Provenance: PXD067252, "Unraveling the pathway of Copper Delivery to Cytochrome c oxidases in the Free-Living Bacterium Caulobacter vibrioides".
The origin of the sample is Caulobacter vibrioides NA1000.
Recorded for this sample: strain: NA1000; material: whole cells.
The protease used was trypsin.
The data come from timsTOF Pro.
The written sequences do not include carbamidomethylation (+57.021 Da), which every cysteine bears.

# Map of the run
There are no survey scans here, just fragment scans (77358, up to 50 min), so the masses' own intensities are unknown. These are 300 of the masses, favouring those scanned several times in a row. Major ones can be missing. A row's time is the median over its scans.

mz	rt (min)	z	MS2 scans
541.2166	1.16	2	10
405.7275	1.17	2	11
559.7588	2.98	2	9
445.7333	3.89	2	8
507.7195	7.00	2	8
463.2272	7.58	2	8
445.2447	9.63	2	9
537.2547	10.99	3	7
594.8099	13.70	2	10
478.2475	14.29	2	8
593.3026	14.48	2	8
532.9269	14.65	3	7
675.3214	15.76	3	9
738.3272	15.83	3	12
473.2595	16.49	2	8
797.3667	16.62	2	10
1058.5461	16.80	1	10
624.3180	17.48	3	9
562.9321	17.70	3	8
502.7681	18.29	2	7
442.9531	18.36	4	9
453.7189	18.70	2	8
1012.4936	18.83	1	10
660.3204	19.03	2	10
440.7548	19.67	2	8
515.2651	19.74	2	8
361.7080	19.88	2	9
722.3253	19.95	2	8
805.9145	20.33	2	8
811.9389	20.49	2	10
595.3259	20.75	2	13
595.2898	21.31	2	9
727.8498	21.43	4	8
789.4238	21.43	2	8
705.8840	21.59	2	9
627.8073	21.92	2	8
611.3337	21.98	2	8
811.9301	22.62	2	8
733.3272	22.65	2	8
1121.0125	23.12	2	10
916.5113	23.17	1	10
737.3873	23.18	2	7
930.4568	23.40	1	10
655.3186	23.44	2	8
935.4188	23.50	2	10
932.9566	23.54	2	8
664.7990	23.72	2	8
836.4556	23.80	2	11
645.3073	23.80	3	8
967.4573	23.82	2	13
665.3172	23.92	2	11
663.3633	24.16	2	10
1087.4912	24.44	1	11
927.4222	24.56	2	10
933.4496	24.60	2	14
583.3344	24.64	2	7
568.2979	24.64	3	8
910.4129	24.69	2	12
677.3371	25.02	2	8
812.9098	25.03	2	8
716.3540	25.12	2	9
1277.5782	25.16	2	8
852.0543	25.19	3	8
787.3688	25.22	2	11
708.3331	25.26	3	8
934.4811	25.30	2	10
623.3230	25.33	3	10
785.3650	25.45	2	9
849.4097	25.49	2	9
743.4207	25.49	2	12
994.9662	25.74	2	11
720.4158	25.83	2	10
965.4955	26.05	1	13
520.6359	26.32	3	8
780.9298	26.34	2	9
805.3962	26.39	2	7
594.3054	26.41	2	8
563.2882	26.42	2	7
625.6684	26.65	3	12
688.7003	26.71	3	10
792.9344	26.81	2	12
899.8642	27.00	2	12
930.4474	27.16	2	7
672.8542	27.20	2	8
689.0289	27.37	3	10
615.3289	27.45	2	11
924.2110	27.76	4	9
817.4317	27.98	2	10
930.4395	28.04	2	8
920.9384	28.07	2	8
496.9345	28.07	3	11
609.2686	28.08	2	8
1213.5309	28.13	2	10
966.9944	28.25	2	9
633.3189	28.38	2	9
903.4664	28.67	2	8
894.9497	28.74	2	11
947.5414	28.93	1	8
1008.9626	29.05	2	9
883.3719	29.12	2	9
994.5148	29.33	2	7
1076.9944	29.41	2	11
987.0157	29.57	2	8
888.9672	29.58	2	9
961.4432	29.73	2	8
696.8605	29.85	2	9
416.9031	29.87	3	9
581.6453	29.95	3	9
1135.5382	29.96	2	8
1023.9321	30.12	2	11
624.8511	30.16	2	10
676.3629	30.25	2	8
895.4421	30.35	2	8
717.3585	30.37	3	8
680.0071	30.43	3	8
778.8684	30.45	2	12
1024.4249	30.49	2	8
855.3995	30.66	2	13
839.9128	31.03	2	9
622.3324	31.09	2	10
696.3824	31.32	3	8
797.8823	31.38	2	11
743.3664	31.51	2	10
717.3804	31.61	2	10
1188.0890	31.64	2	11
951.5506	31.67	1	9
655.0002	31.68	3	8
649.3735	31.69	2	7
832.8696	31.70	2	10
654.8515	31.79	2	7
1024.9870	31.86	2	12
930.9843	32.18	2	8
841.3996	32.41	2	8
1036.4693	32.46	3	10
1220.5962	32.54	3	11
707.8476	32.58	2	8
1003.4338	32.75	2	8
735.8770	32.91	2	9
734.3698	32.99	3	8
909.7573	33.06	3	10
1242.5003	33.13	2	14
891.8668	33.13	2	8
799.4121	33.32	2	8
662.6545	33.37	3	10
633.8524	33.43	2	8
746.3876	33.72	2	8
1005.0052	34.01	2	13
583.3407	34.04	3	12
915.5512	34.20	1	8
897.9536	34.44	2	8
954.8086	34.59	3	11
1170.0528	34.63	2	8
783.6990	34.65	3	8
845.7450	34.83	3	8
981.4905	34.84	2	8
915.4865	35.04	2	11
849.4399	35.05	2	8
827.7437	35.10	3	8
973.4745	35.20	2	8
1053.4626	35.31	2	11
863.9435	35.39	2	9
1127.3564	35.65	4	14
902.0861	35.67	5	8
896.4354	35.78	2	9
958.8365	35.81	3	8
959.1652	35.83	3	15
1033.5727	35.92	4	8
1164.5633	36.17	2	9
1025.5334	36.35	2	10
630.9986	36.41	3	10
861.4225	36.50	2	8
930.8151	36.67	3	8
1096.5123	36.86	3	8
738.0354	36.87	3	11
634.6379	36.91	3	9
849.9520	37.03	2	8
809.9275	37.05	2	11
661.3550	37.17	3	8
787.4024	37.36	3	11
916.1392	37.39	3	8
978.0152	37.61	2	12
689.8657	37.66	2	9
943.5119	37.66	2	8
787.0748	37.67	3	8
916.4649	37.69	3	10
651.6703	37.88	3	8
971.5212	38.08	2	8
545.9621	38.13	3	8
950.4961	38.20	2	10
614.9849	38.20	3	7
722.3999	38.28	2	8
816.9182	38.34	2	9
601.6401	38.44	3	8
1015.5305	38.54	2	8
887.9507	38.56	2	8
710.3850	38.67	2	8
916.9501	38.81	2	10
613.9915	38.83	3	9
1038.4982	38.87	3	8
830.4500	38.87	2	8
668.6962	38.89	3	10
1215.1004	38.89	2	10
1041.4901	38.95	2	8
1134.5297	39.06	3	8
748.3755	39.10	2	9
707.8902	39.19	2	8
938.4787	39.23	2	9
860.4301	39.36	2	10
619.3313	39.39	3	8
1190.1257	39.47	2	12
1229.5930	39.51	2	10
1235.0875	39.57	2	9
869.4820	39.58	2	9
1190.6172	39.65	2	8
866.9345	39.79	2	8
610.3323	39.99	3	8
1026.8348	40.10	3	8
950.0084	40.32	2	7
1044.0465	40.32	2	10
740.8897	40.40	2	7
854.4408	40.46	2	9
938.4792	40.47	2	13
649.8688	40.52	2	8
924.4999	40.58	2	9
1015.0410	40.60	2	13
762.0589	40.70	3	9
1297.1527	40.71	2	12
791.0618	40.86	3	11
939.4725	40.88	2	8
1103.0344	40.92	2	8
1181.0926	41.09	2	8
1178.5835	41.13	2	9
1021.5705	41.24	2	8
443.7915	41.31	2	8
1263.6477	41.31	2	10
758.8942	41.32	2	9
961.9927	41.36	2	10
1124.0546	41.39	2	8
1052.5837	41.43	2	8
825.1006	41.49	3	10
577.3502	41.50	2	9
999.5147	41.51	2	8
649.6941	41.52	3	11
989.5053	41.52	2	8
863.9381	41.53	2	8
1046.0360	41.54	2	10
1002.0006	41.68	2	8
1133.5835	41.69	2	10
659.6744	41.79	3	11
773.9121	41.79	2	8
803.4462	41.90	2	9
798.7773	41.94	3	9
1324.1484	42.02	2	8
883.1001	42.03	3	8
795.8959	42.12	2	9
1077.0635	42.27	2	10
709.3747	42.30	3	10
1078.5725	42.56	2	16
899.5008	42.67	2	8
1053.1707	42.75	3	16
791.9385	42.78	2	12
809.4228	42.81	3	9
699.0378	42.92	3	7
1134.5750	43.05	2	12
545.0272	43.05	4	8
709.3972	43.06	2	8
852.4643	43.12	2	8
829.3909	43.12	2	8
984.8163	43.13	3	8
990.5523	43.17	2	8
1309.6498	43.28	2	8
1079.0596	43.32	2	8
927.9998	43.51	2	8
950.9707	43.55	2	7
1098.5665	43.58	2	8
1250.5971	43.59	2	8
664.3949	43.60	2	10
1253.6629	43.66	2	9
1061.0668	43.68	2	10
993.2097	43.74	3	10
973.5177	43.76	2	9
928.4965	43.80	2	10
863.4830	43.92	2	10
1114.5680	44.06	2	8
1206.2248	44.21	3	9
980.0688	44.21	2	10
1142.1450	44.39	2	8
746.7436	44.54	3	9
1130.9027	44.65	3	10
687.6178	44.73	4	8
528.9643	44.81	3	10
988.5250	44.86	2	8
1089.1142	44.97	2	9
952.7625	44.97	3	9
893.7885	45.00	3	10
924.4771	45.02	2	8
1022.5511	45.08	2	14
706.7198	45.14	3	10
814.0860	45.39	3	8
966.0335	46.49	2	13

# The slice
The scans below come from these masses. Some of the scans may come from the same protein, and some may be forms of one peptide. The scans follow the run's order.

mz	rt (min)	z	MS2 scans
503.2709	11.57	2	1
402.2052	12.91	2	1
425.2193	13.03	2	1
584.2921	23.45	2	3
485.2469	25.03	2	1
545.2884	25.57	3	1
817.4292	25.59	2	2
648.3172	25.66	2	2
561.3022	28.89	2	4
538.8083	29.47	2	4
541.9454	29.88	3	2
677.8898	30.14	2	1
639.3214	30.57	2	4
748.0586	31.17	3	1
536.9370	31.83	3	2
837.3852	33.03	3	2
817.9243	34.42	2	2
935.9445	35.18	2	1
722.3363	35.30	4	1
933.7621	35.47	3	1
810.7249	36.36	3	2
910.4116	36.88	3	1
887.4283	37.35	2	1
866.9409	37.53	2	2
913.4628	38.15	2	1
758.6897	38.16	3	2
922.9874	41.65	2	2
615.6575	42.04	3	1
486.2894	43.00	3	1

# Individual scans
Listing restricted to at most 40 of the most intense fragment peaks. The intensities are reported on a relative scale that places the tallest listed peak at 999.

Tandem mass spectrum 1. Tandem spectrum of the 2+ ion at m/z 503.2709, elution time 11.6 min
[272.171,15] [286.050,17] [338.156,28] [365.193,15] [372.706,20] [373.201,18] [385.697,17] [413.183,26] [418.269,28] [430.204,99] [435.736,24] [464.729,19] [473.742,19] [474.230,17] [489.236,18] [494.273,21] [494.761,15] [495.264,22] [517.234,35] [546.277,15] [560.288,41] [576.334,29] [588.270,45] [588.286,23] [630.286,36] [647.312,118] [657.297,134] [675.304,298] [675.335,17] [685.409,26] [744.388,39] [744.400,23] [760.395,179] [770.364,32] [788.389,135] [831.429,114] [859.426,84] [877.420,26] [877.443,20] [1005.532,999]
Peptide: RASDSASLAK
Confidence in the match: 0.99
Source protein: Zn-dependent protease TldD (CCNA_03522, A0A0H3CDI5)
Peaks accounted for: 418.27 -> y_4; 576.33 -> y_6; 430.20 -> b_4; 517.23 -> b_5; 588.27 -> b_6; 675.30 -> b_7; 338.16 -> b_7++; 788.39 -> b_8; 859.43 -> b_9; 657.30 -> b_7-H2O; 385.70 -> b_8-H2O++; 647.31 -> a_7; 760.40 -> a_8; 831.43 -> a_9; 1005.53 -> parent

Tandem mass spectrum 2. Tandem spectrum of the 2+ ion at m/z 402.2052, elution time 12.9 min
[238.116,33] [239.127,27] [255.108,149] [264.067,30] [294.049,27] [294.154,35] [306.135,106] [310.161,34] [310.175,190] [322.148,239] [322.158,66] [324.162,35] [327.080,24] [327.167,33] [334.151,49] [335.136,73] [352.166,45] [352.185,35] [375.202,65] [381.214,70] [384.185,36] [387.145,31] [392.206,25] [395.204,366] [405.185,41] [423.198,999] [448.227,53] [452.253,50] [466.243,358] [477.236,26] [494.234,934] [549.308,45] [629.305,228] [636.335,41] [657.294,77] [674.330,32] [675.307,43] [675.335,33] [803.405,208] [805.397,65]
Peptide: QGS[Dehydrated]PAAYK
Confidence in the match: 0.30
Source protein: LptE superfamily protein (CCNA_03866, A0A0H3CG81), if the peptide is right
Peaks accounted for: 310.18 -> y_2; 381.21 -> y_3; 452.25 -> y_4; 549.31 -> y_5; 675.34 -> y_7; 255.11 -> b_3; 352.17 -> b_4; 423.20 -> b_5; 494.23 -> b_6; 657.29 -> b_7; 334.15 -> b_4-H2O; 335.14 -> b_4-NH3; 405.19 -> b_5-H2O; 395.20 -> a_5; 466.24 -> a_6; 629.31 -> a_7; 803.41 -> parent; 238.12 -> int S[Dehydrated]PA

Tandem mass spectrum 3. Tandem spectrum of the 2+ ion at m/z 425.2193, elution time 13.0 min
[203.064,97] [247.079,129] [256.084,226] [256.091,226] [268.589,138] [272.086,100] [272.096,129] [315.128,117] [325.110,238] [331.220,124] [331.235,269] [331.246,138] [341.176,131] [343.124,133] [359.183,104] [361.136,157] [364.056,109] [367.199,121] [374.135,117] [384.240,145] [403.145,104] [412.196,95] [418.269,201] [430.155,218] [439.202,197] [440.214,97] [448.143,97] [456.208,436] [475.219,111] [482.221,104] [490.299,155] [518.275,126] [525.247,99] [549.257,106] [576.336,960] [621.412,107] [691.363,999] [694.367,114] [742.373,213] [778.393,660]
Against scan 1, this peptide measures about 156.10 Da lighter. Shared peaks include that scan's y_4 and y_6. Moved by the same mass: that scan's b_5 to 361.14 (b_4 here).
Peptide: ASDSASLAK
Confidence in the match: 0.99
Source protein: Zn-dependent protease TldD (CCNA_03522, A0A0H3CDI5)
Peaks accounted for: 331.24 -> y_3; 418.27 -> y_4; 576.34 -> y_6; 691.36 -> y_7; 778.39 -> y_8; 361.14 -> b_4; 256.09 -> b_3-H2O; 343.12 -> b_4-H2O

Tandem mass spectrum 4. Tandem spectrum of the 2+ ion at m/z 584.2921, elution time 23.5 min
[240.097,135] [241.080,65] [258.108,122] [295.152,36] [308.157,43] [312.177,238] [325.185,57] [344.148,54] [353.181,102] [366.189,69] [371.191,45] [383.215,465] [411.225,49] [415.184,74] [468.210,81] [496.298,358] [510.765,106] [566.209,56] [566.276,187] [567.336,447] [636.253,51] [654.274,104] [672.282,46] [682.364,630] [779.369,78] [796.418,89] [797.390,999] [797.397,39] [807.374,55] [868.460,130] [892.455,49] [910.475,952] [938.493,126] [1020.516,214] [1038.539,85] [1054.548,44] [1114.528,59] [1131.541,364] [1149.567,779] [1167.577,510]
Peptide: EQLDDALAHR
Confidence in the match: 0.99
Source protein: LptE superfamily protein (CCNA_03866, A0A0H3CG81)
Peaks accounted for: 312.18 -> y_2; 383.22 -> y_3; 496.30 -> y_4; 567.34 -> y_5; 682.36 -> y_6; 797.39 -> y_7; 910.48 -> y_8; 1038.54 -> y_9; 258.11 -> b_2; 371.19 -> b_3; 672.28 -> b_6; 295.15 -> y_2-NH3; 366.19 -> y_3-NH3; 892.46 -> y_8-H2O; 1020.52 -> y_9-H2O; 510.77 -> y_9-H2O++; 240.10 -> b_2-H2O; 241.08 -> b_2-NH3; 353.18 -> b_3-H2O; 468.21 -> b_4-H2O; 654.27 -> b_6-H2O; 1167.58 -> parent; 344.15 -> int LDD; 415.18 -> int LDDA

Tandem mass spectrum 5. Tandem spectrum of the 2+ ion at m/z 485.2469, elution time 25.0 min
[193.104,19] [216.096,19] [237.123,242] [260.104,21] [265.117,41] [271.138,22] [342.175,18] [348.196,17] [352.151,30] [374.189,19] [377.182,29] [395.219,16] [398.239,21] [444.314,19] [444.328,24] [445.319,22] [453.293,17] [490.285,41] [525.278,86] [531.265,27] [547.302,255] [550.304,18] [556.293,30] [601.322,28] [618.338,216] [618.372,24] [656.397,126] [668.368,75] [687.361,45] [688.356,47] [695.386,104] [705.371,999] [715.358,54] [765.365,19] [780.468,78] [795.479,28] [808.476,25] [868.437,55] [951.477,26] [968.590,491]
Peptide: TYSAGMLAR
Confidence in the match: 0.99
Source protein: ABC-type polysaccharide/polyol phosphate transport system, ATPase component (CCNA_00670, A0A0H3C5B4)
Peaks accounted for: 490.29 -> y_4; 547.30 -> y_5; 618.34 -> y_6; 705.37 -> y_7; 868.44 -> y_8; 265.12 -> b_2; 352.15 -> b_3; 687.36 -> y_7-H2O; 237.12 -> a_2; 216.10 -> int SAG; 260.10 -> int AGM

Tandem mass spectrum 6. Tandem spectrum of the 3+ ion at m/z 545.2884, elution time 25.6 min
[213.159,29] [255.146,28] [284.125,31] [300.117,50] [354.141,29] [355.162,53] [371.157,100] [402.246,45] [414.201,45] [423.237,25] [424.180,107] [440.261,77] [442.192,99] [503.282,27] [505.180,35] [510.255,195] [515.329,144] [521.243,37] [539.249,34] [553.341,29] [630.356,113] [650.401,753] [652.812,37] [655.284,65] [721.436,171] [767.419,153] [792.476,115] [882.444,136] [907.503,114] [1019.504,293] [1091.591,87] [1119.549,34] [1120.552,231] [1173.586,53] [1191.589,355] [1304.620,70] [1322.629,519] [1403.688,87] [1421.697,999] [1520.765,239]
Peptide: IVVMATHDHDLVQR
Confidence in the match: 0.99
Source protein: ABC-type polysaccharide/polyol phosphate transport system, ATPase component (CCNA_00670, A0A0H3C5B4)
Peaks accounted for: 402.25 -> y_3; 515.33 -> y_4; 630.36 -> y_5; 767.42 -> y_6; 882.44 -> y_7; 1019.50 -> y_8; 510.26 -> y_8++; 1120.55 -> y_9; 1191.59 -> y_10; 1322.63 -> y_11; 1421.70 -> y_12; 1520.77 -> y_13; 213.16 -> b_2; 1173.59 -> y_10-H2O; 1304.62 -> y_11-H2O; 652.81 -> y_11-H2O++; 1403.69 -> y_12-H2O; 354.14 -> int THD; 505.18 -> int HDHD

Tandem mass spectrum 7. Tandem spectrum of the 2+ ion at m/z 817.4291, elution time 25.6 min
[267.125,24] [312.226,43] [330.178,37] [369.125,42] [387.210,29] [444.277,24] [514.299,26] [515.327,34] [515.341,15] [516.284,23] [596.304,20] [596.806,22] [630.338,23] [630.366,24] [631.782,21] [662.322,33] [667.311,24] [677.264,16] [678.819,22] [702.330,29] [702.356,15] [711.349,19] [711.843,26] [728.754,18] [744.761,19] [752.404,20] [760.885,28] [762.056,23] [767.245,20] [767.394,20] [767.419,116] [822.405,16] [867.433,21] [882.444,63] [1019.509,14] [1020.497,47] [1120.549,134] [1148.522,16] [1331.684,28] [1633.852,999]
Same neutral mass as scan 6, at another charge and at about the same time. Shared peaks include scan 6's y_4, y_5, y_6, y_7, y_8 and y_9.
Peptide: IVVMATHDHDLVQR
Confidence in the match: 0.99
Source protein: ABC-type polysaccharide/polyol phosphate transport system, ATPase component (CCNA_00670, A0A0H3C5B4)
Peaks accounted for: 515.33 -> y_4; 630.37 -> y_5; 767.42 -> y_6; 882.44 -> y_7; 1019.51 -> y_8; 1120.55 -> y_9; 596.30 -> y_10++; 711.35 -> y_12++; 760.89 -> y_13++; 312.23 -> b_3; 514.30 -> b_5; 752.40 -> b_7; 867.43 -> b_8; 1331.68 -> b_12; 702.36 -> y_12-H2O++; 1633.85 -> parent; 596.81 -> y_10++ isotope

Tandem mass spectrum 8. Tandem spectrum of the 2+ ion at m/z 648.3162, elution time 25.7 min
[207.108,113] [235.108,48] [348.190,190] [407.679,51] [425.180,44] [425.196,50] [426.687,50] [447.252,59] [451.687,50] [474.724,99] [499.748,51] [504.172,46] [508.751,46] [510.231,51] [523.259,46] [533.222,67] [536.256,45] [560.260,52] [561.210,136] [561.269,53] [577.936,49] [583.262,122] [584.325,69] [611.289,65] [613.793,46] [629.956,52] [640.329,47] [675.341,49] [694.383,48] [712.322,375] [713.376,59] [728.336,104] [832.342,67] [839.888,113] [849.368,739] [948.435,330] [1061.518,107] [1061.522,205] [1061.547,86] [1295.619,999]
Peptide: AYLVHEYMNR
Confidence in the match: 0.99
Source protein: S-adenosylmethionine-dependent methyltransferase (CCNA_03449, A0A0H3CDB0)
Peaks accounted for: 583.26 -> y_4; 712.32 -> y_5; 849.37 -> y_6; 425.18 -> y_6++; 948.44 -> y_7; 474.72 -> y_7++; 1061.52 -> y_8; 235.11 -> b_2; 348.19 -> b_3; 447.25 -> b_4; 584.33 -> b_5; 713.38 -> b_6; 561.27 -> b_9++; 832.34 -> y_6-NH3; 1295.62 -> parent; 561.21 -> int HEYM

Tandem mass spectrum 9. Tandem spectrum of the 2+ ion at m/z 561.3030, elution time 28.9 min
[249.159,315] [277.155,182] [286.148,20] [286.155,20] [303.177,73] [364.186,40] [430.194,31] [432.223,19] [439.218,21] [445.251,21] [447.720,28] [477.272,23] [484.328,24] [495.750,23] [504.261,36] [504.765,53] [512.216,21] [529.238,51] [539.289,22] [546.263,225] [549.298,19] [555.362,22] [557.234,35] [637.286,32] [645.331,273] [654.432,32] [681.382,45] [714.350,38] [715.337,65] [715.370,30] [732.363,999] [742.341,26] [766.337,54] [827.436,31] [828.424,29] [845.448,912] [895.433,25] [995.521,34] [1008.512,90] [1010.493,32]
Peptide: LYLSVNEQR
Confidence in the match: 0.99
Source protein: LptE superfamily protein (CCNA_03866, A0A0H3CG81)
Peaks accounted for: 303.18 -> y_2; 432.22 -> y_3; 546.26 -> y_4; 645.33 -> y_5; 732.36 -> y_6; 845.45 -> y_7; 1008.51 -> y_8; 504.77 -> y_8++; 277.16 -> b_2; 477.27 -> b_4; 286.15 -> y_2-NH3; 529.24 -> y_4-NH3; 714.35 -> y_6-H2O; 715.34 -> y_6-NH3; 827.44 -> y_7-H2O; 828.42 -> y_7-NH3; 495.75 -> y_8-H2O++; 249.16 -> a_2; 364.19 -> int YLS; 430.19 -> int SVNE

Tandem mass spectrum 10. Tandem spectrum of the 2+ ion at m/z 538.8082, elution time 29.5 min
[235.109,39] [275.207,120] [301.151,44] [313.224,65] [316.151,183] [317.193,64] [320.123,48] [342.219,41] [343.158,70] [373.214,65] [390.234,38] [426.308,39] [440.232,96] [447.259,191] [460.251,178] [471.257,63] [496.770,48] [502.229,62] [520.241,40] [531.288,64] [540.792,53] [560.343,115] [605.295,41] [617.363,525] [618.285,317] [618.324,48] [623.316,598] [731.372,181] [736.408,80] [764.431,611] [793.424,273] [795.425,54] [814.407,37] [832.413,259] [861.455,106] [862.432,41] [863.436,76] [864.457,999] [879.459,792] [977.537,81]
Peptide: VIAGIYSPTR
Confidence in the match: 0.99
Source protein: ABC-type polysaccharide/polyol phosphate transport system, ATPase component (CCNA_00670, A0A0H3C5B4)
Peaks accounted for: 373.21 -> y_3; 460.25 -> y_4; 623.32 -> y_5; 736.41 -> y_6; 793.42 -> y_7; 864.46 -> y_8; 977.54 -> y_9; 617.36 -> b_6; 605.30 -> y_5-H2O
Another precursor seems to contribute: MLTLGEDAAR, 2+, precursor 538.77. Ions: 317.19 -> y_3; 618.29 -> y_6; 731.37 -> y_7; 832.41 -> y_8

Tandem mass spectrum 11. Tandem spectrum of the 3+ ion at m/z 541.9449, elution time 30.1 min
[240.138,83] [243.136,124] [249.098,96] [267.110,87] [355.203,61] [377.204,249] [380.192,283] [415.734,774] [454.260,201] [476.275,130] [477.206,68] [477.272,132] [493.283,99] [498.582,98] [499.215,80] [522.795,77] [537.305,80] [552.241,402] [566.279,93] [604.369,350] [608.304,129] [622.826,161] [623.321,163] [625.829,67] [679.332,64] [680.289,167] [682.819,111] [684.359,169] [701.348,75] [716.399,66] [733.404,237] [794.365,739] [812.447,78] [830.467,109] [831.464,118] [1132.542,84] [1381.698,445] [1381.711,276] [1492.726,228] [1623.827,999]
Peptide: no confident match

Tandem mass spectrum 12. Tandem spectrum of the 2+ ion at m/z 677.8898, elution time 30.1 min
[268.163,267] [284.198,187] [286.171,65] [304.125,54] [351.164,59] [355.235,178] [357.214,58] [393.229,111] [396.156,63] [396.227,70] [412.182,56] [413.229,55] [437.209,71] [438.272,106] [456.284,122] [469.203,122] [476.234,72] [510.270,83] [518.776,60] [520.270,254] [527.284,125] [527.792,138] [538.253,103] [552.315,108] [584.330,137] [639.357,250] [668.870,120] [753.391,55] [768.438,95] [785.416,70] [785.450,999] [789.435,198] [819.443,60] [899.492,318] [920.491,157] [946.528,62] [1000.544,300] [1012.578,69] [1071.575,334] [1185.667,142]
Peptide: AVIATNPNALTAAK
Confidence in the match: 0.90
Source protein: Enantioselective peptide amidase (CCNA_02558, A0A0H3C9E2)
Peaks accounted for: 785.45 -> y_8; 393.23 -> y_8++; 899.49 -> y_9; 1000.54 -> y_10; 1071.58 -> y_11; 284.20 -> b_3; 355.24 -> b_4; 456.28 -> b_5; 768.44 -> y_8-NH3; 527.28 -> y_11-H2O++; 584.33 -> y_12-NH3++; 438.27 -> b_5-H2O; 552.32 -> b_6-H2O; 668.87 -> parent-H2O++; 357.21 -> int ALTA; 396.23 -> int PNAL

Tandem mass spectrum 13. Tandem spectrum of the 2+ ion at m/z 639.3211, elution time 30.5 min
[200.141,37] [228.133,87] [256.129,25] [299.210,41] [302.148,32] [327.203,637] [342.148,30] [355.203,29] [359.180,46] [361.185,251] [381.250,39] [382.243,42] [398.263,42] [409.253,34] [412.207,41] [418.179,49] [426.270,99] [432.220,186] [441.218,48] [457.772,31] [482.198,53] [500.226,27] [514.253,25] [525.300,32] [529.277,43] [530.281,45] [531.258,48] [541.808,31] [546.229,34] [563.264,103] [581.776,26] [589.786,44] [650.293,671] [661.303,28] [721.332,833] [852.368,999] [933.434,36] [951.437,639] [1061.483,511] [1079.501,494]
Peptide: VVQVMASMAGER
Confidence in the match: 0.99
Source protein: Zn-dependent protease TldD (CCNA_03522, A0A0H3CDI5)
Peaks accounted for: 361.19 -> y_3; 432.22 -> y_4; 563.26 -> y_5; 650.29 -> y_6; 721.33 -> y_7; 852.37 -> y_8; 951.44 -> y_9; 1079.50 -> y_10; 589.79 -> y_11++; 327.20 -> b_3; 426.27 -> b_4; 546.23 -> y_5-NH3; 418.18 -> y_8-NH3++; 933.43 -> y_9-H2O; 1061.48 -> y_10-H2O; 299.21 -> a_3; 200.14 -> int VQ-CO; 228.13 -> int VQ

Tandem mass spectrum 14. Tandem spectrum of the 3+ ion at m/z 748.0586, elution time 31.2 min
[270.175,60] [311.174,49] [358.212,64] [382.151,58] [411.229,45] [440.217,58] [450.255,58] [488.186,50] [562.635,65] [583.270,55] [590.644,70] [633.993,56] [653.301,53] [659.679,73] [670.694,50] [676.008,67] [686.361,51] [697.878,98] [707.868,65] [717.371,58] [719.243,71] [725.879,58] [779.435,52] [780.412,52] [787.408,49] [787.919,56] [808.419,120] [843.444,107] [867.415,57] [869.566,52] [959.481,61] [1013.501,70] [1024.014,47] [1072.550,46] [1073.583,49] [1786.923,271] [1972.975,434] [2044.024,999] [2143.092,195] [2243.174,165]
Peptide: VVAGETAGYAHAAEISEAAIRR
Confidence in the match: 0.90
Source protein: Zn-dependent protease TldD (CCNA_03522, A0A0H3CDI5)
Peaks accounted for: 358.21 -> y_6++; 697.88 -> y_13++; 843.44 -> y_16++; 1786.92 -> y_17; 1972.98 -> y_19; 2044.02 -> y_20; 2143.09 -> y_21; 1013.50 -> y_20-H2O++

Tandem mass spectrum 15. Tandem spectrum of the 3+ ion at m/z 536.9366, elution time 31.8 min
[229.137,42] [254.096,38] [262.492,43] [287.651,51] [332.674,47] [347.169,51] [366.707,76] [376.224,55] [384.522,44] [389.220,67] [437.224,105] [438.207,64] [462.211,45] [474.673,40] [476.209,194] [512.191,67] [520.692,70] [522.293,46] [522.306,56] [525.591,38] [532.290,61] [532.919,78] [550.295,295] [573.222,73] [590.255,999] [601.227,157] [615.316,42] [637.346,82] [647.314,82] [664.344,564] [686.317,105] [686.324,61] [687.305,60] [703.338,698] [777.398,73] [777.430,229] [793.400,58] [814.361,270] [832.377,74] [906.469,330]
Peptide: ALHDINLEINEGDR
Confidence in the match: 0.99
Source protein: ABC-type polysaccharide/polyol phosphate transport system, ATPase component (CCNA_00670, A0A0H3C5B4)
Peaks accounted for: 347.17 -> y_3; 476.21 -> y_4; 590.26 -> y_5; 703.34 -> y_6; 832.38 -> y_7; 550.30 -> b_5; 664.34 -> b_6; 332.67 -> b_6++; 777.43 -> b_7; 389.22 -> b_7++; 906.47 -> b_8; 573.22 -> y_5-NH3; 686.32 -> y_6-NH3; 814.36 -> y_7-H2O; 532.29 -> b_5-H2O; 647.31 -> b_6-NH3; 522.31 -> a_5

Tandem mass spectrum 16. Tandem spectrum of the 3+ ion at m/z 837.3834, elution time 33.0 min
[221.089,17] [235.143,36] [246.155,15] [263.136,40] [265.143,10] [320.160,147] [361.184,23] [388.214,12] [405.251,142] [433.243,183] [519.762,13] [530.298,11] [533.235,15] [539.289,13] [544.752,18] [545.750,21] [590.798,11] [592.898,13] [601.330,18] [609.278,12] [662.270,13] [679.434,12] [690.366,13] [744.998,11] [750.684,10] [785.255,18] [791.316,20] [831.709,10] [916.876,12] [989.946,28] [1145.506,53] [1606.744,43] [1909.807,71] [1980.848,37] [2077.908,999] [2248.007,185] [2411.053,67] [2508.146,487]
Peptide: VYGLPAPSDHGEAAGPSLEEGDDAR
Confidence in the match: 0.99
Source protein: Hydroxyacylglutathione hydrolase (CCNA_00971, A0A0H3C530)
Peaks accounted for: 246.16 -> y_2; 361.18 -> y_3; 533.24 -> y_5; 662.27 -> y_6; 791.32 -> y_7; 544.75 -> y_10++; 1145.51 -> y_11; 1909.81 -> y_19; 1980.85 -> y_20; 2077.91 -> y_21; 2248.01 -> y_23; 2411.05 -> y_24; 263.14 -> b_2; 320.16 -> b_3; 433.24 -> b_4; 530.30 -> b_5; 601.33 -> b_6; 1606.74 -> b_17; 235.14 -> a_2; 405.25 -> a_4; 831.71 -> parent-NH3+++; 221.09 -> int YG

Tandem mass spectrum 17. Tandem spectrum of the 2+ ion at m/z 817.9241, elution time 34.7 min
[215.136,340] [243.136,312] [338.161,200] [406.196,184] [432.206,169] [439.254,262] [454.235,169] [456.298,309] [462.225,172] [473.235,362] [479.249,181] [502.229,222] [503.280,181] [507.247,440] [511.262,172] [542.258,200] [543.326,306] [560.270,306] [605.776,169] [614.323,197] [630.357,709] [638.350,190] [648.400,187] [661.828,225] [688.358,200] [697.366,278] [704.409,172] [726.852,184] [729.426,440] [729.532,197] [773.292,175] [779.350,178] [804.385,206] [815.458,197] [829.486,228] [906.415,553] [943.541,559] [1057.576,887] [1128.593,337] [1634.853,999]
Peptide: EIYTADNVVSSAPIR
Confidence in the match: 0.99
Source protein: Protoporphyrinogen oxidase (CCNA_01157, A0A0H3C6L7)
Peaks accounted for: 456.30 -> y_4; 543.33 -> y_5; 630.36 -> y_6; 729.43 -> y_7; 1057.58 -> y_10; 1128.59 -> y_11; 243.14 -> b_2; 406.20 -> b_3; 507.25 -> b_4; 906.42 -> b_8; 688.36 -> y_13-NH3++; 560.27 -> b_5-H2O; 215.14 -> a_2; 479.25 -> a_4

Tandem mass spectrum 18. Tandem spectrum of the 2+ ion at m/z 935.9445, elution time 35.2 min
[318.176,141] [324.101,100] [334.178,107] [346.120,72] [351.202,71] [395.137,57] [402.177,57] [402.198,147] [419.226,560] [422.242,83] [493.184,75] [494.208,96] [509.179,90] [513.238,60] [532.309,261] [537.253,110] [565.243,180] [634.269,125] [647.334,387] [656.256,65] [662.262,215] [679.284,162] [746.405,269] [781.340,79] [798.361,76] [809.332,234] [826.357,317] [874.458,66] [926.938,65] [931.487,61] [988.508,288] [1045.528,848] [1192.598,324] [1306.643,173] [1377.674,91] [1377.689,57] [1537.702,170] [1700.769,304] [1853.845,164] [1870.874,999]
Peptide: GLYCANFGGGQVDITNGK
Confidence in the match: 0.99
Source protein: Zn-dependent protease TldD (CCNA_03522, A0A0H3CDI5)
Peaks accounted for: 318.18 -> y_3; 419.23 -> y_4; 532.31 -> y_5; 647.33 -> y_6; 746.41 -> y_7; 874.46 -> y_8; 931.49 -> y_9; 988.51 -> y_10; 1045.53 -> y_11; 1192.60 -> y_12; 1306.64 -> y_13; 1377.67 -> y_14; 1537.70 -> y_15; 1700.77 -> y_16; 334.18 -> b_3; 494.21 -> b_4; 565.24 -> b_5; 679.28 -> b_6; 826.36 -> b_7; 402.20 -> y_4-NH3; 662.26 -> b_6-NH3; 809.33 -> b_7-NH3; 537.25 -> a_5; 798.36 -> a_7; 926.94 -> parent-H2O++; 1870.87 -> parent; 324.10 -> int YC; 346.12 -> int CAN; 395.14 -> int YCA; 493.18 -> int CANF; 509.18 -> int YCAN

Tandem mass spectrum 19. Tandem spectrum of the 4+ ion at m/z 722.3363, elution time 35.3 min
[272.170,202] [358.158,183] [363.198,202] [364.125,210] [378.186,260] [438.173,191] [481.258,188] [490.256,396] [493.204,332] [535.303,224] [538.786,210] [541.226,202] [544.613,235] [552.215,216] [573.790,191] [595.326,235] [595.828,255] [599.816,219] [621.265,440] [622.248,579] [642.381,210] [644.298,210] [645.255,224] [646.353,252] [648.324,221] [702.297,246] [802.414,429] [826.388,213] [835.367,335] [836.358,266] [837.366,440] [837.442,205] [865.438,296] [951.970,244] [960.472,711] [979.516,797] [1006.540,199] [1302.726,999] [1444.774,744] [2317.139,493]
Peptide: RLQIMAEHPLLEDGSGGDMNVEDCAK via the M+1 peak
Confidence in the match: 0.85
Source protein: Ribosome maturation factor RimP (rimP, B8GX01)
Peaks accounted for: 378.19 -> y_3; 493.20 -> y_4; 622.25 -> y_5; 835.37 -> y_7; 541.23 -> y_9++; 642.38 -> b_5; 979.52 -> b_8; 490.26 -> b_8++; 538.79 -> b_9++; 595.33 -> b_10++; 1302.73 -> b_11; 802.41 -> b_14++; 960.47 -> b_18++; 481.26 -> b_8-H2O++; 865.44 -> b_16-H2O++; 951.97 -> b_18-NH3++; 358.16 -> int LED; 595.83 -> b_10++ isotope

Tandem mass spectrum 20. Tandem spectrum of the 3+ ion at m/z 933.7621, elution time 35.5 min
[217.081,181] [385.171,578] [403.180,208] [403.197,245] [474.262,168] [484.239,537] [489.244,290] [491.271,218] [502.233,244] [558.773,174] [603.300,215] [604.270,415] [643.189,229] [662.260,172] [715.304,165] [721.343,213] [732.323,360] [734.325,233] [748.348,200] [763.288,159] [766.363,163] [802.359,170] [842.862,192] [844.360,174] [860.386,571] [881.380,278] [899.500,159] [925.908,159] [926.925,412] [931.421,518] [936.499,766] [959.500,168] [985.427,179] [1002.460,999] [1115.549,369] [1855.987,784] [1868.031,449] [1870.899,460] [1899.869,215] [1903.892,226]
Peptide: TDVSVTYDSADQPYAAIAAQQDGQER
Confidence in the match: 0.90
Source protein: LptE superfamily protein (CCNA_03866, A0A0H3CG81)
Peaks accounted for: 489.24 -> y_4; 604.27 -> y_5; 732.32 -> y_6; 860.39 -> y_7; 931.42 -> y_8; 1002.46 -> y_9; 1115.55 -> y_10; 217.08 -> b_2; 403.18 -> b_4; 603.30 -> b_6; 766.36 -> b_7; 881.38 -> b_8; 715.30 -> y_6-NH3; 985.43 -> y_9-NH3; 385.17 -> b_4-H2O; 484.24 -> b_5-H2O; 748.35 -> b_7-H2O; 403.20 -> int PYAA

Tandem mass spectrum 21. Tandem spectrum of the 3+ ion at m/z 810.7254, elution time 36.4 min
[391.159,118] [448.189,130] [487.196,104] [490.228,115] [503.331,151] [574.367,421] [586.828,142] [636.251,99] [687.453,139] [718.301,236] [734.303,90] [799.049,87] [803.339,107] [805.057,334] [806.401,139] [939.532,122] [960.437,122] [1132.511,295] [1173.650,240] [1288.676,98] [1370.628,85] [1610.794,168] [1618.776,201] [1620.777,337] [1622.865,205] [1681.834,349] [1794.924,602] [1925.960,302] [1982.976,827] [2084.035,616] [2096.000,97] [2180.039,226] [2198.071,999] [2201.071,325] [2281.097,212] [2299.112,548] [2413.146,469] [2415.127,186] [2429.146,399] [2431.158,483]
Peptide: MTNTGMLAGEHDPQEMIASLKR
Confidence in the match: 0.99
Source protein: Zn-dependent protease TldD (CCNA_03522, A0A0H3CDI5)
Peaks accounted for: 503.33 -> y_4; 574.37 -> y_5; 687.45 -> y_6; 586.83 -> y_10++; 1610.79 -> y_14; 1681.83 -> y_15; 1794.92 -> y_16; 1925.96 -> y_17; 1982.98 -> y_18; 2084.04 -> y_19; 2198.07 -> y_20; 2299.11 -> y_21; 448.19 -> b_4; 636.25 -> b_6; 2180.04 -> y_20-H2O; 2281.10 -> y_21-H2O; 487.20 -> b_5-H2O; 803.34 -> b_8-NH3; 805.06 -> parent-NH3+++
Another precursor seems to contribute: DFGAVTALEPDDESR, 2+, precursor 811.37. Ions: 391.16 -> b_4; 490.23 -> b_5; 718.30 -> y_6; 1132.51 -> y_10

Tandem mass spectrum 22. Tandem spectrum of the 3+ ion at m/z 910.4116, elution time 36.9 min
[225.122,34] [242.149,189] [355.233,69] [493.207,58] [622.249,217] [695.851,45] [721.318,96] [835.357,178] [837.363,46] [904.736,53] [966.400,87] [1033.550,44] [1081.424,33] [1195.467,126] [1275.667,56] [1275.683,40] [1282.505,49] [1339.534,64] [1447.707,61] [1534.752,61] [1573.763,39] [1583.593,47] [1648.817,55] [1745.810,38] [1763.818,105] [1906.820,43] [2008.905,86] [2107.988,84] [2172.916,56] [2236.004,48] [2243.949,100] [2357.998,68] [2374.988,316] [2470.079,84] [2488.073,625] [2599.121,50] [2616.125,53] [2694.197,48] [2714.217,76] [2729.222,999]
Peptide: LQIMAEHPLLEDGSGGDMNVEDCAK
Confidence in the match: 0.99
Source protein: Ribosome maturation factor RimP (rimP, B8GX01)
Peaks accounted for: 493.21 -> y_4; 622.25 -> y_5; 721.32 -> y_6; 835.36 -> y_7; 966.40 -> y_8; 1081.42 -> y_9; 1195.47 -> y_11; 1282.51 -> y_12; 1339.53 -> y_13; 1583.59 -> y_15; 1906.82 -> y_18; 2172.92 -> y_20; 2243.95 -> y_21; 2374.99 -> y_22; 2488.07 -> y_23; 2616.13 -> y_24; 242.15 -> b_2; 355.23 -> b_3; 1033.55 -> b_9; 1275.68 -> b_11; 695.85 -> b_12++; 1447.71 -> b_13; 1534.75 -> b_14; 1763.82 -> b_17; 2008.91 -> b_19; 2107.99 -> b_20; 2470.08 -> y_23-H2O; 2599.12 -> y_24-NH3; 225.12 -> b_2-NH3; 1573.76 -> b_15-H2O; 1745.81 -> b_17-H2O; 904.74 -> parent-NH3+++; 2729.22 -> parent

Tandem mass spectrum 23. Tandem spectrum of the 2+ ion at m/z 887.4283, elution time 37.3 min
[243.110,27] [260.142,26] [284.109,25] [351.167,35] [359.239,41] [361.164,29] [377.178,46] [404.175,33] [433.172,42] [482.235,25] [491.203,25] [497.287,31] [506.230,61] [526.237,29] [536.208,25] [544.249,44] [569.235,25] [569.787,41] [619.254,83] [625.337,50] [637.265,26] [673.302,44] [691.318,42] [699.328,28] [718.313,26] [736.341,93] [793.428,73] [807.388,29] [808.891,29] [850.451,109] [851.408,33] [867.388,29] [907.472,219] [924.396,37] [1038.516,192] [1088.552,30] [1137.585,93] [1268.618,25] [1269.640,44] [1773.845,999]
Peptide: GTFAEMVMGGPAHEAIR
Confidence in the match: 0.99
Source protein: S-adenosylmethionine-dependent methyltransferase (CCNA_03449, A0A0H3CDB0)
Peaks accounted for: 359.24 -> y_3; 625.34 -> y_5; 793.43 -> y_7; 850.45 -> y_8; 907.47 -> y_9; 1038.52 -> y_10; 1137.59 -> y_11; 1268.62 -> y_12; 699.33 -> y_13++; 377.18 -> b_4; 506.23 -> b_5; 637.27 -> b_6; 736.34 -> b_7; 867.39 -> b_8; 924.40 -> b_9; 619.25 -> b_6-H2O; 718.31 -> b_7-H2O; 1773.85 -> parent

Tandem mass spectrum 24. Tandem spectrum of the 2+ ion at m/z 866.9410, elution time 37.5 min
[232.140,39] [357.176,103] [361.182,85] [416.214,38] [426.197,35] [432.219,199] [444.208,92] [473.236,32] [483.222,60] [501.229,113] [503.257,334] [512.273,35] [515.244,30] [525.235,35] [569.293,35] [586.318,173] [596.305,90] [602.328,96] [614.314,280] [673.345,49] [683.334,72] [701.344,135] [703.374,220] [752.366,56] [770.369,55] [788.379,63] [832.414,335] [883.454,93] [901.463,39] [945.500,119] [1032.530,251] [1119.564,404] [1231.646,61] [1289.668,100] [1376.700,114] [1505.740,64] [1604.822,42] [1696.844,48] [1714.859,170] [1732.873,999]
Peptide: AGVESGLSSIETVAAEGR
Confidence in the match: 0.99
Source protein: LptE superfamily protein (CCNA_03866, A0A0H3CG81)
Peaks accounted for: 232.14 -> y_2; 361.18 -> y_3; 432.22 -> y_4; 503.26 -> y_5; 602.33 -> y_6; 703.37 -> y_7; 832.41 -> y_8; 945.50 -> y_9; 1032.53 -> y_10; 1119.56 -> y_11; 1289.67 -> y_13; 1376.70 -> y_14; 1505.74 -> y_15; 1604.82 -> y_16; 357.18 -> b_4; 444.21 -> b_5; 501.23 -> b_6; 614.31 -> b_7; 701.34 -> b_8; 788.38 -> b_9; 901.46 -> b_10; 426.20 -> b_5-H2O; 483.22 -> b_6-H2O; 596.31 -> b_7-H2O; 683.33 -> b_8-H2O; 770.37 -> b_9-H2O; 883.45 -> b_10-H2O; 416.21 -> a_5; 473.24 -> a_6; 586.32 -> a_7; 1732.87 -> parent

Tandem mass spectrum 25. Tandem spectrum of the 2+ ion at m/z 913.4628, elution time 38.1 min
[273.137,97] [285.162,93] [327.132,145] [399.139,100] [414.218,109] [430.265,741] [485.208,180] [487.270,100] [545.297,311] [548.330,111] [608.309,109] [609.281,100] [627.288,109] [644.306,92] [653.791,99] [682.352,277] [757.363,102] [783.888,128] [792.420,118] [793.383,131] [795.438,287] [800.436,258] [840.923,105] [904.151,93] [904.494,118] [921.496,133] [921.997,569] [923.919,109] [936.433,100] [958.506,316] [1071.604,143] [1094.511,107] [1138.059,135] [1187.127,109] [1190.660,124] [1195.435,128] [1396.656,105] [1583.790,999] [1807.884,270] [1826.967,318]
Peptide: ELPDNWIYIHDPSVK
Confidence in the match: 0.99
Source protein: Protoporphyrinogen oxidase (CCNA_01157, A0A0H3C6L7)
Peaks accounted for: 430.27 -> y_4; 545.30 -> y_5; 682.35 -> y_6; 795.44 -> y_7; 958.51 -> y_8; 1071.60 -> y_9; 1583.79 -> y_13; 1396.66 -> b_11; 783.89 -> y_13-NH3++; 327.13 -> int PDN; 414.22 -> int NWI

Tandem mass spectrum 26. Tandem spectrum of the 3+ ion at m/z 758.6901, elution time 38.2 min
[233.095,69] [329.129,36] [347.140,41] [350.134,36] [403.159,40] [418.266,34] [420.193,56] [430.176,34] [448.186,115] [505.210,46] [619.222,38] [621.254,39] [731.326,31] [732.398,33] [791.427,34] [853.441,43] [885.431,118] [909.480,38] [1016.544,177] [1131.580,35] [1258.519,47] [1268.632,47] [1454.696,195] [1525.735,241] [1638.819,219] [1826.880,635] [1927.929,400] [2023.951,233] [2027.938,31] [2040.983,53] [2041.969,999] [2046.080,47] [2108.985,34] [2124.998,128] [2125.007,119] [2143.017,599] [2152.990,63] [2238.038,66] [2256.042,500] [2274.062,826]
Relative to scan 21, this peptide measures about 156.11 Da lighter. Recurring here: that scan's b_4. Shifted by that mass: scan 21's y_5 to 418.27 (y_4 here), y_14 to 1454.70 (y_13 here), y_15 to 1525.74 (y_14 here), y_16 to 1638.82 (y_15 here), y_18 to 1826.88 (y_17 here).
Peptide: MTNTGMLAGEHDPQEMIASLK
Confidence in the match: 0.99
Source protein: Zn-dependent protease TldD (CCNA_03522, A0A0H3CDI5)
Peaks accounted for: 418.27 -> y_4; 791.43 -> y_7; 1016.54 -> y_9; 1131.58 -> y_10; 1268.63 -> y_11; 1454.70 -> y_13; 1525.74 -> y_14; 1638.82 -> y_15; 885.43 -> y_16++; 1826.88 -> y_17; 1927.93 -> y_18; 2041.97 -> y_19; 2143.02 -> y_20; 233.10 -> b_2; 347.14 -> b_3; 448.19 -> b_4; 505.21 -> b_5; 1258.52 -> b_12; 2023.95 -> y_19-H2O; 2125.01 -> y_20-H2O; 329.13 -> b_3-H2O; 430.18 -> b_4-H2O; 619.22 -> b_6-NH3; 731.33 -> b_7-H2O; 621.25 -> b_12-NH3++; 420.19 -> a_4; 2274.06 -> parent

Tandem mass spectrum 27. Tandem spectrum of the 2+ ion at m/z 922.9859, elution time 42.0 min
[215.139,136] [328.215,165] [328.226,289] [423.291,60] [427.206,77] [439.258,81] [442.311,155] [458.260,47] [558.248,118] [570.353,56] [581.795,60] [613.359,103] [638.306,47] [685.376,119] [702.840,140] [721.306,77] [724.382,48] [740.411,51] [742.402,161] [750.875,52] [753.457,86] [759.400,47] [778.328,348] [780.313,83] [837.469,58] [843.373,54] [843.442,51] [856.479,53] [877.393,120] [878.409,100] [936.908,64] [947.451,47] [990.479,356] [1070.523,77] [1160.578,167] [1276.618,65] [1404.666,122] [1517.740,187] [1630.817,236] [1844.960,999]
Peptide: TILIEDGILVGYMHDR
Confidence in the match: 0.99
Source protein: Zn-dependent protease TldD (CCNA_03522, A0A0H3CDI5)
Peaks accounted for: 427.21 -> y_3; 558.25 -> y_4; 721.31 -> y_5; 778.33 -> y_6; 877.39 -> y_7; 990.48 -> y_8; 1160.58 -> y_10; 638.31 -> y_11++; 1404.67 -> y_12; 702.84 -> y_12++; 1517.74 -> y_13; 1630.82 -> y_14; 215.14 -> b_2; 328.23 -> b_3; 570.35 -> b_5; 685.38 -> b_6; 742.40 -> b_7; 750.88 -> y_13-NH3++; 423.29 -> b_4-H2O; 724.38 -> b_7-H2O; 837.47 -> b_8-H2O; 1844.96 -> parent

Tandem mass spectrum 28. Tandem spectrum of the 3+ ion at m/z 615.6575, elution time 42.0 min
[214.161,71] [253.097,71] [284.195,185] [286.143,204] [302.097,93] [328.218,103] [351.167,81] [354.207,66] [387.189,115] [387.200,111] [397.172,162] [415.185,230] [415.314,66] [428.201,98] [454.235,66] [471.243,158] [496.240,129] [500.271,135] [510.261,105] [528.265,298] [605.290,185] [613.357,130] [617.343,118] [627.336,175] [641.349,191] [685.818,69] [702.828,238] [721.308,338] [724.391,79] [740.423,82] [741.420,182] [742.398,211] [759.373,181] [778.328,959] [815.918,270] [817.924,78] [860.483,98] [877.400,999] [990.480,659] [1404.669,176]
The same neutral mass as scan 27, in a different charge state and at about the same time. Recurring here: that scan's b_3, b_7, y_5, y_6, y_7, y_8, y_12 and y_12++.
Peptide: TILIEDGILVGYMHDR
Confidence in the match: 0.99
Source protein: Zn-dependent protease TldD (CCNA_03522, A0A0H3CDI5)
Peaks accounted for: 721.31 -> y_5; 778.33 -> y_6; 877.40 -> y_7; 990.48 -> y_8; 1404.67 -> y_12; 702.83 -> y_12++; 759.37 -> y_13++; 815.92 -> y_14++; 328.22 -> b_3; 742.40 -> b_7; 724.39 -> b_7-H2O; 284.20 -> int GIL; 302.10 -> int EDG; 415.19 -> int IEDG; 471.24 -> int LIED

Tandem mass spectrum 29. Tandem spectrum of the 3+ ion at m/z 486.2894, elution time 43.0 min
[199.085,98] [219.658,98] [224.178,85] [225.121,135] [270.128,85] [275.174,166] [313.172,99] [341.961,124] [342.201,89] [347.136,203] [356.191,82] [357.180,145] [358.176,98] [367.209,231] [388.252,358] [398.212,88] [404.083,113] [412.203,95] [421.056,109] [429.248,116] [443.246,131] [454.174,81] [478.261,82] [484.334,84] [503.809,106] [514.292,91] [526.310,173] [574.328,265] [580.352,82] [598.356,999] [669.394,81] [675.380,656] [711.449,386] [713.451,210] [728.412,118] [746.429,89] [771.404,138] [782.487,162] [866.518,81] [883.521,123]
Peptide: KIQLDLATWLAGK
Confidence in the match: 0.99
Source protein: LptE superfamily protein (CCNA_03866, A0A0H3CG81)
Peaks accounted for: 275.17 -> y_3; 388.25 -> y_4; 574.33 -> y_5; 675.38 -> y_6; 746.43 -> y_7; 598.36 -> b_5; 711.45 -> b_6; 782.49 -> b_7; 883.52 -> b_8; 728.41 -> y_7-H2O; 224.18 -> b_2-H2O; 580.35 -> b_5-H2O; 526.31 -> b_9-H2O++; 342.20 -> int LDL; 357.18 -> int QLD

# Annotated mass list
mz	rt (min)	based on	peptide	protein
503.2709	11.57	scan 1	RASDSASLAK	Zn-dependent protease TldD (A0A0H3CDI5)
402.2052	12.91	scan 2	QGS[Dehydrated]PAAYK (only a guess)	LptE superfamily protein (A0A0H3CG81), if the peptide is right
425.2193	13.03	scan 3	ASDSASLAK	Zn-dependent protease TldD (A0A0H3CDI5)
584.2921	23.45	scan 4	EQLDDALAHR	LptE superfamily protein (A0A0H3CG81)
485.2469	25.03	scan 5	TYSAGMLAR	ABC-type polysaccharide/polyol phosphate transport system, ATPase component (A0A0H3C5B4)
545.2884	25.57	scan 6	IVVMATHDHDLVQR	ABC-type polysaccharide/polyol phosphate transport system, ATPase component (A0A0H3C5B4)
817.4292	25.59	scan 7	IVVMATHDHDLVQR	ABC-type polysaccharide/polyol phosphate transport system, ATPase component (A0A0H3C5B4)
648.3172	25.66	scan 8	AYLVHEYMNR	S-adenosylmethionine-dependent methyltransferase (A0A0H3CDB0)
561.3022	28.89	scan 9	LYLSVNEQR	LptE superfamily protein (A0A0H3CG81)
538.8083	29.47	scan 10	VIAGIYSPTR	ABC-type polysaccharide/polyol phosphate transport system, ATPase component (A0A0H3C5B4)
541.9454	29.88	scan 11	unlabelled	-
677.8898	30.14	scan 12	AVIATNPNALTAAK	Enantioselective peptide amidase (A0A0H3C9E2)
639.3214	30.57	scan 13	VVQVMASMAGER	Zn-dependent protease TldD (A0A0H3CDI5)
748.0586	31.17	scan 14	VVAGETAGYAHAAEISEAAIRR	Zn-dependent protease TldD (A0A0H3CDI5)
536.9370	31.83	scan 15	ALHDINLEINEGDR	ABC-type polysaccharide/polyol phosphate transport system, ATPase component (A0A0H3C5B4)
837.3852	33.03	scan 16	VYGLPAPSDHGEAAGPSLEEGDDAR	Hydroxyacylglutathione hydrolase (A0A0H3C530)
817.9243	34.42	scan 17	EIYTADNVVSSAPIR	Protoporphyrinogen oxidase (A0A0H3C6L7)
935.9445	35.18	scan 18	GLYCANFGGGQVDITNGK	Zn-dependent protease TldD (A0A0H3CDI5)
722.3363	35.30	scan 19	RLQIMAEHPLLEDGSGGDMNVEDCAK via the M+1 peak	rimP
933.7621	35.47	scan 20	TDVSVTYDSADQPYAAIAAQQDGQER	LptE superfamily protein (A0A0H3CG81)
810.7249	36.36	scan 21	MTNTGMLAGEHDPQEMIASLKR	Zn-dependent protease TldD (A0A0H3CDI5)
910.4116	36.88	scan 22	LQIMAEHPLLEDGSGGDMNVEDCAK	rimP
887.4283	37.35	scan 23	GTFAEMVMGGPAHEAIR	S-adenosylmethionine-dependent methyltransferase (A0A0H3CDB0)
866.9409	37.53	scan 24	AGVESGLSSIETVAAEGR	LptE superfamily protein (A0A0H3CG81)
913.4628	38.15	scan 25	ELPDNWIYIHDPSVK	Protoporphyrinogen oxidase (A0A0H3C6L7)
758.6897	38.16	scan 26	MTNTGMLAGEHDPQEMIASLK	Zn-dependent protease TldD (A0A0H3CDI5)
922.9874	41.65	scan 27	TILIEDGILVGYMHDR	Zn-dependent protease TldD (A0A0H3CDI5)
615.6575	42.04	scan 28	TILIEDGILVGYMHDR	Zn-dependent protease TldD (A0A0H3CDI5)
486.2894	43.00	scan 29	KIQLDLATWLAGK	LptE superfamily protein (A0A0H3CG81)

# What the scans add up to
- Scans 1, 3, 13, 14, 18, 21, 26, 27 and 28: 8 peptides of Zn-dependent protease TldD (CCNA_03522, A0A0H3CDI5). These scans cover residues 71-101, 152-163, 317-332 and 359-398 of its 478 residues.
- Scans 4, 9, 20, 24 and 29: 5 peptides of LptE superfamily protein (CCNA_03866, A0A0H3CG81). These scans cover residues 30-47, 54-63, 72-80, 118-143 and 151-163 of its 166 residues. Scan 2 may belong here too.
- Scans 5, 6, 7, 10 and 15: 4 peptides of ABC-type polysaccharide/polyol phosphate transport system, ATPase component (CCNA_00670, A0A0H3C5B4). These scans cover residues 49-62, 79-88, 154-162 and 206-219 of its 250 residues.
- Scans 8 and 23: 2 peptides of S-adenosylmethionine-dependent methyltransferase (CCNA_03449, A0A0H3CDB0). These scans cover residues 220-229 and 335-351 of its 510 residues.
- Scans 17 and 25: 2 peptides of Protoporphyrinogen oxidase (CCNA_01157, A0A0H3C6L7). These scans cover residues 266-280 and 316-330 of its 499 residues.
- Scans 19 and 22: 2 peptides of Ribosome maturation factor RimP (rimP, B8GX01). These scans cover residues 39-64 of its 191 residues.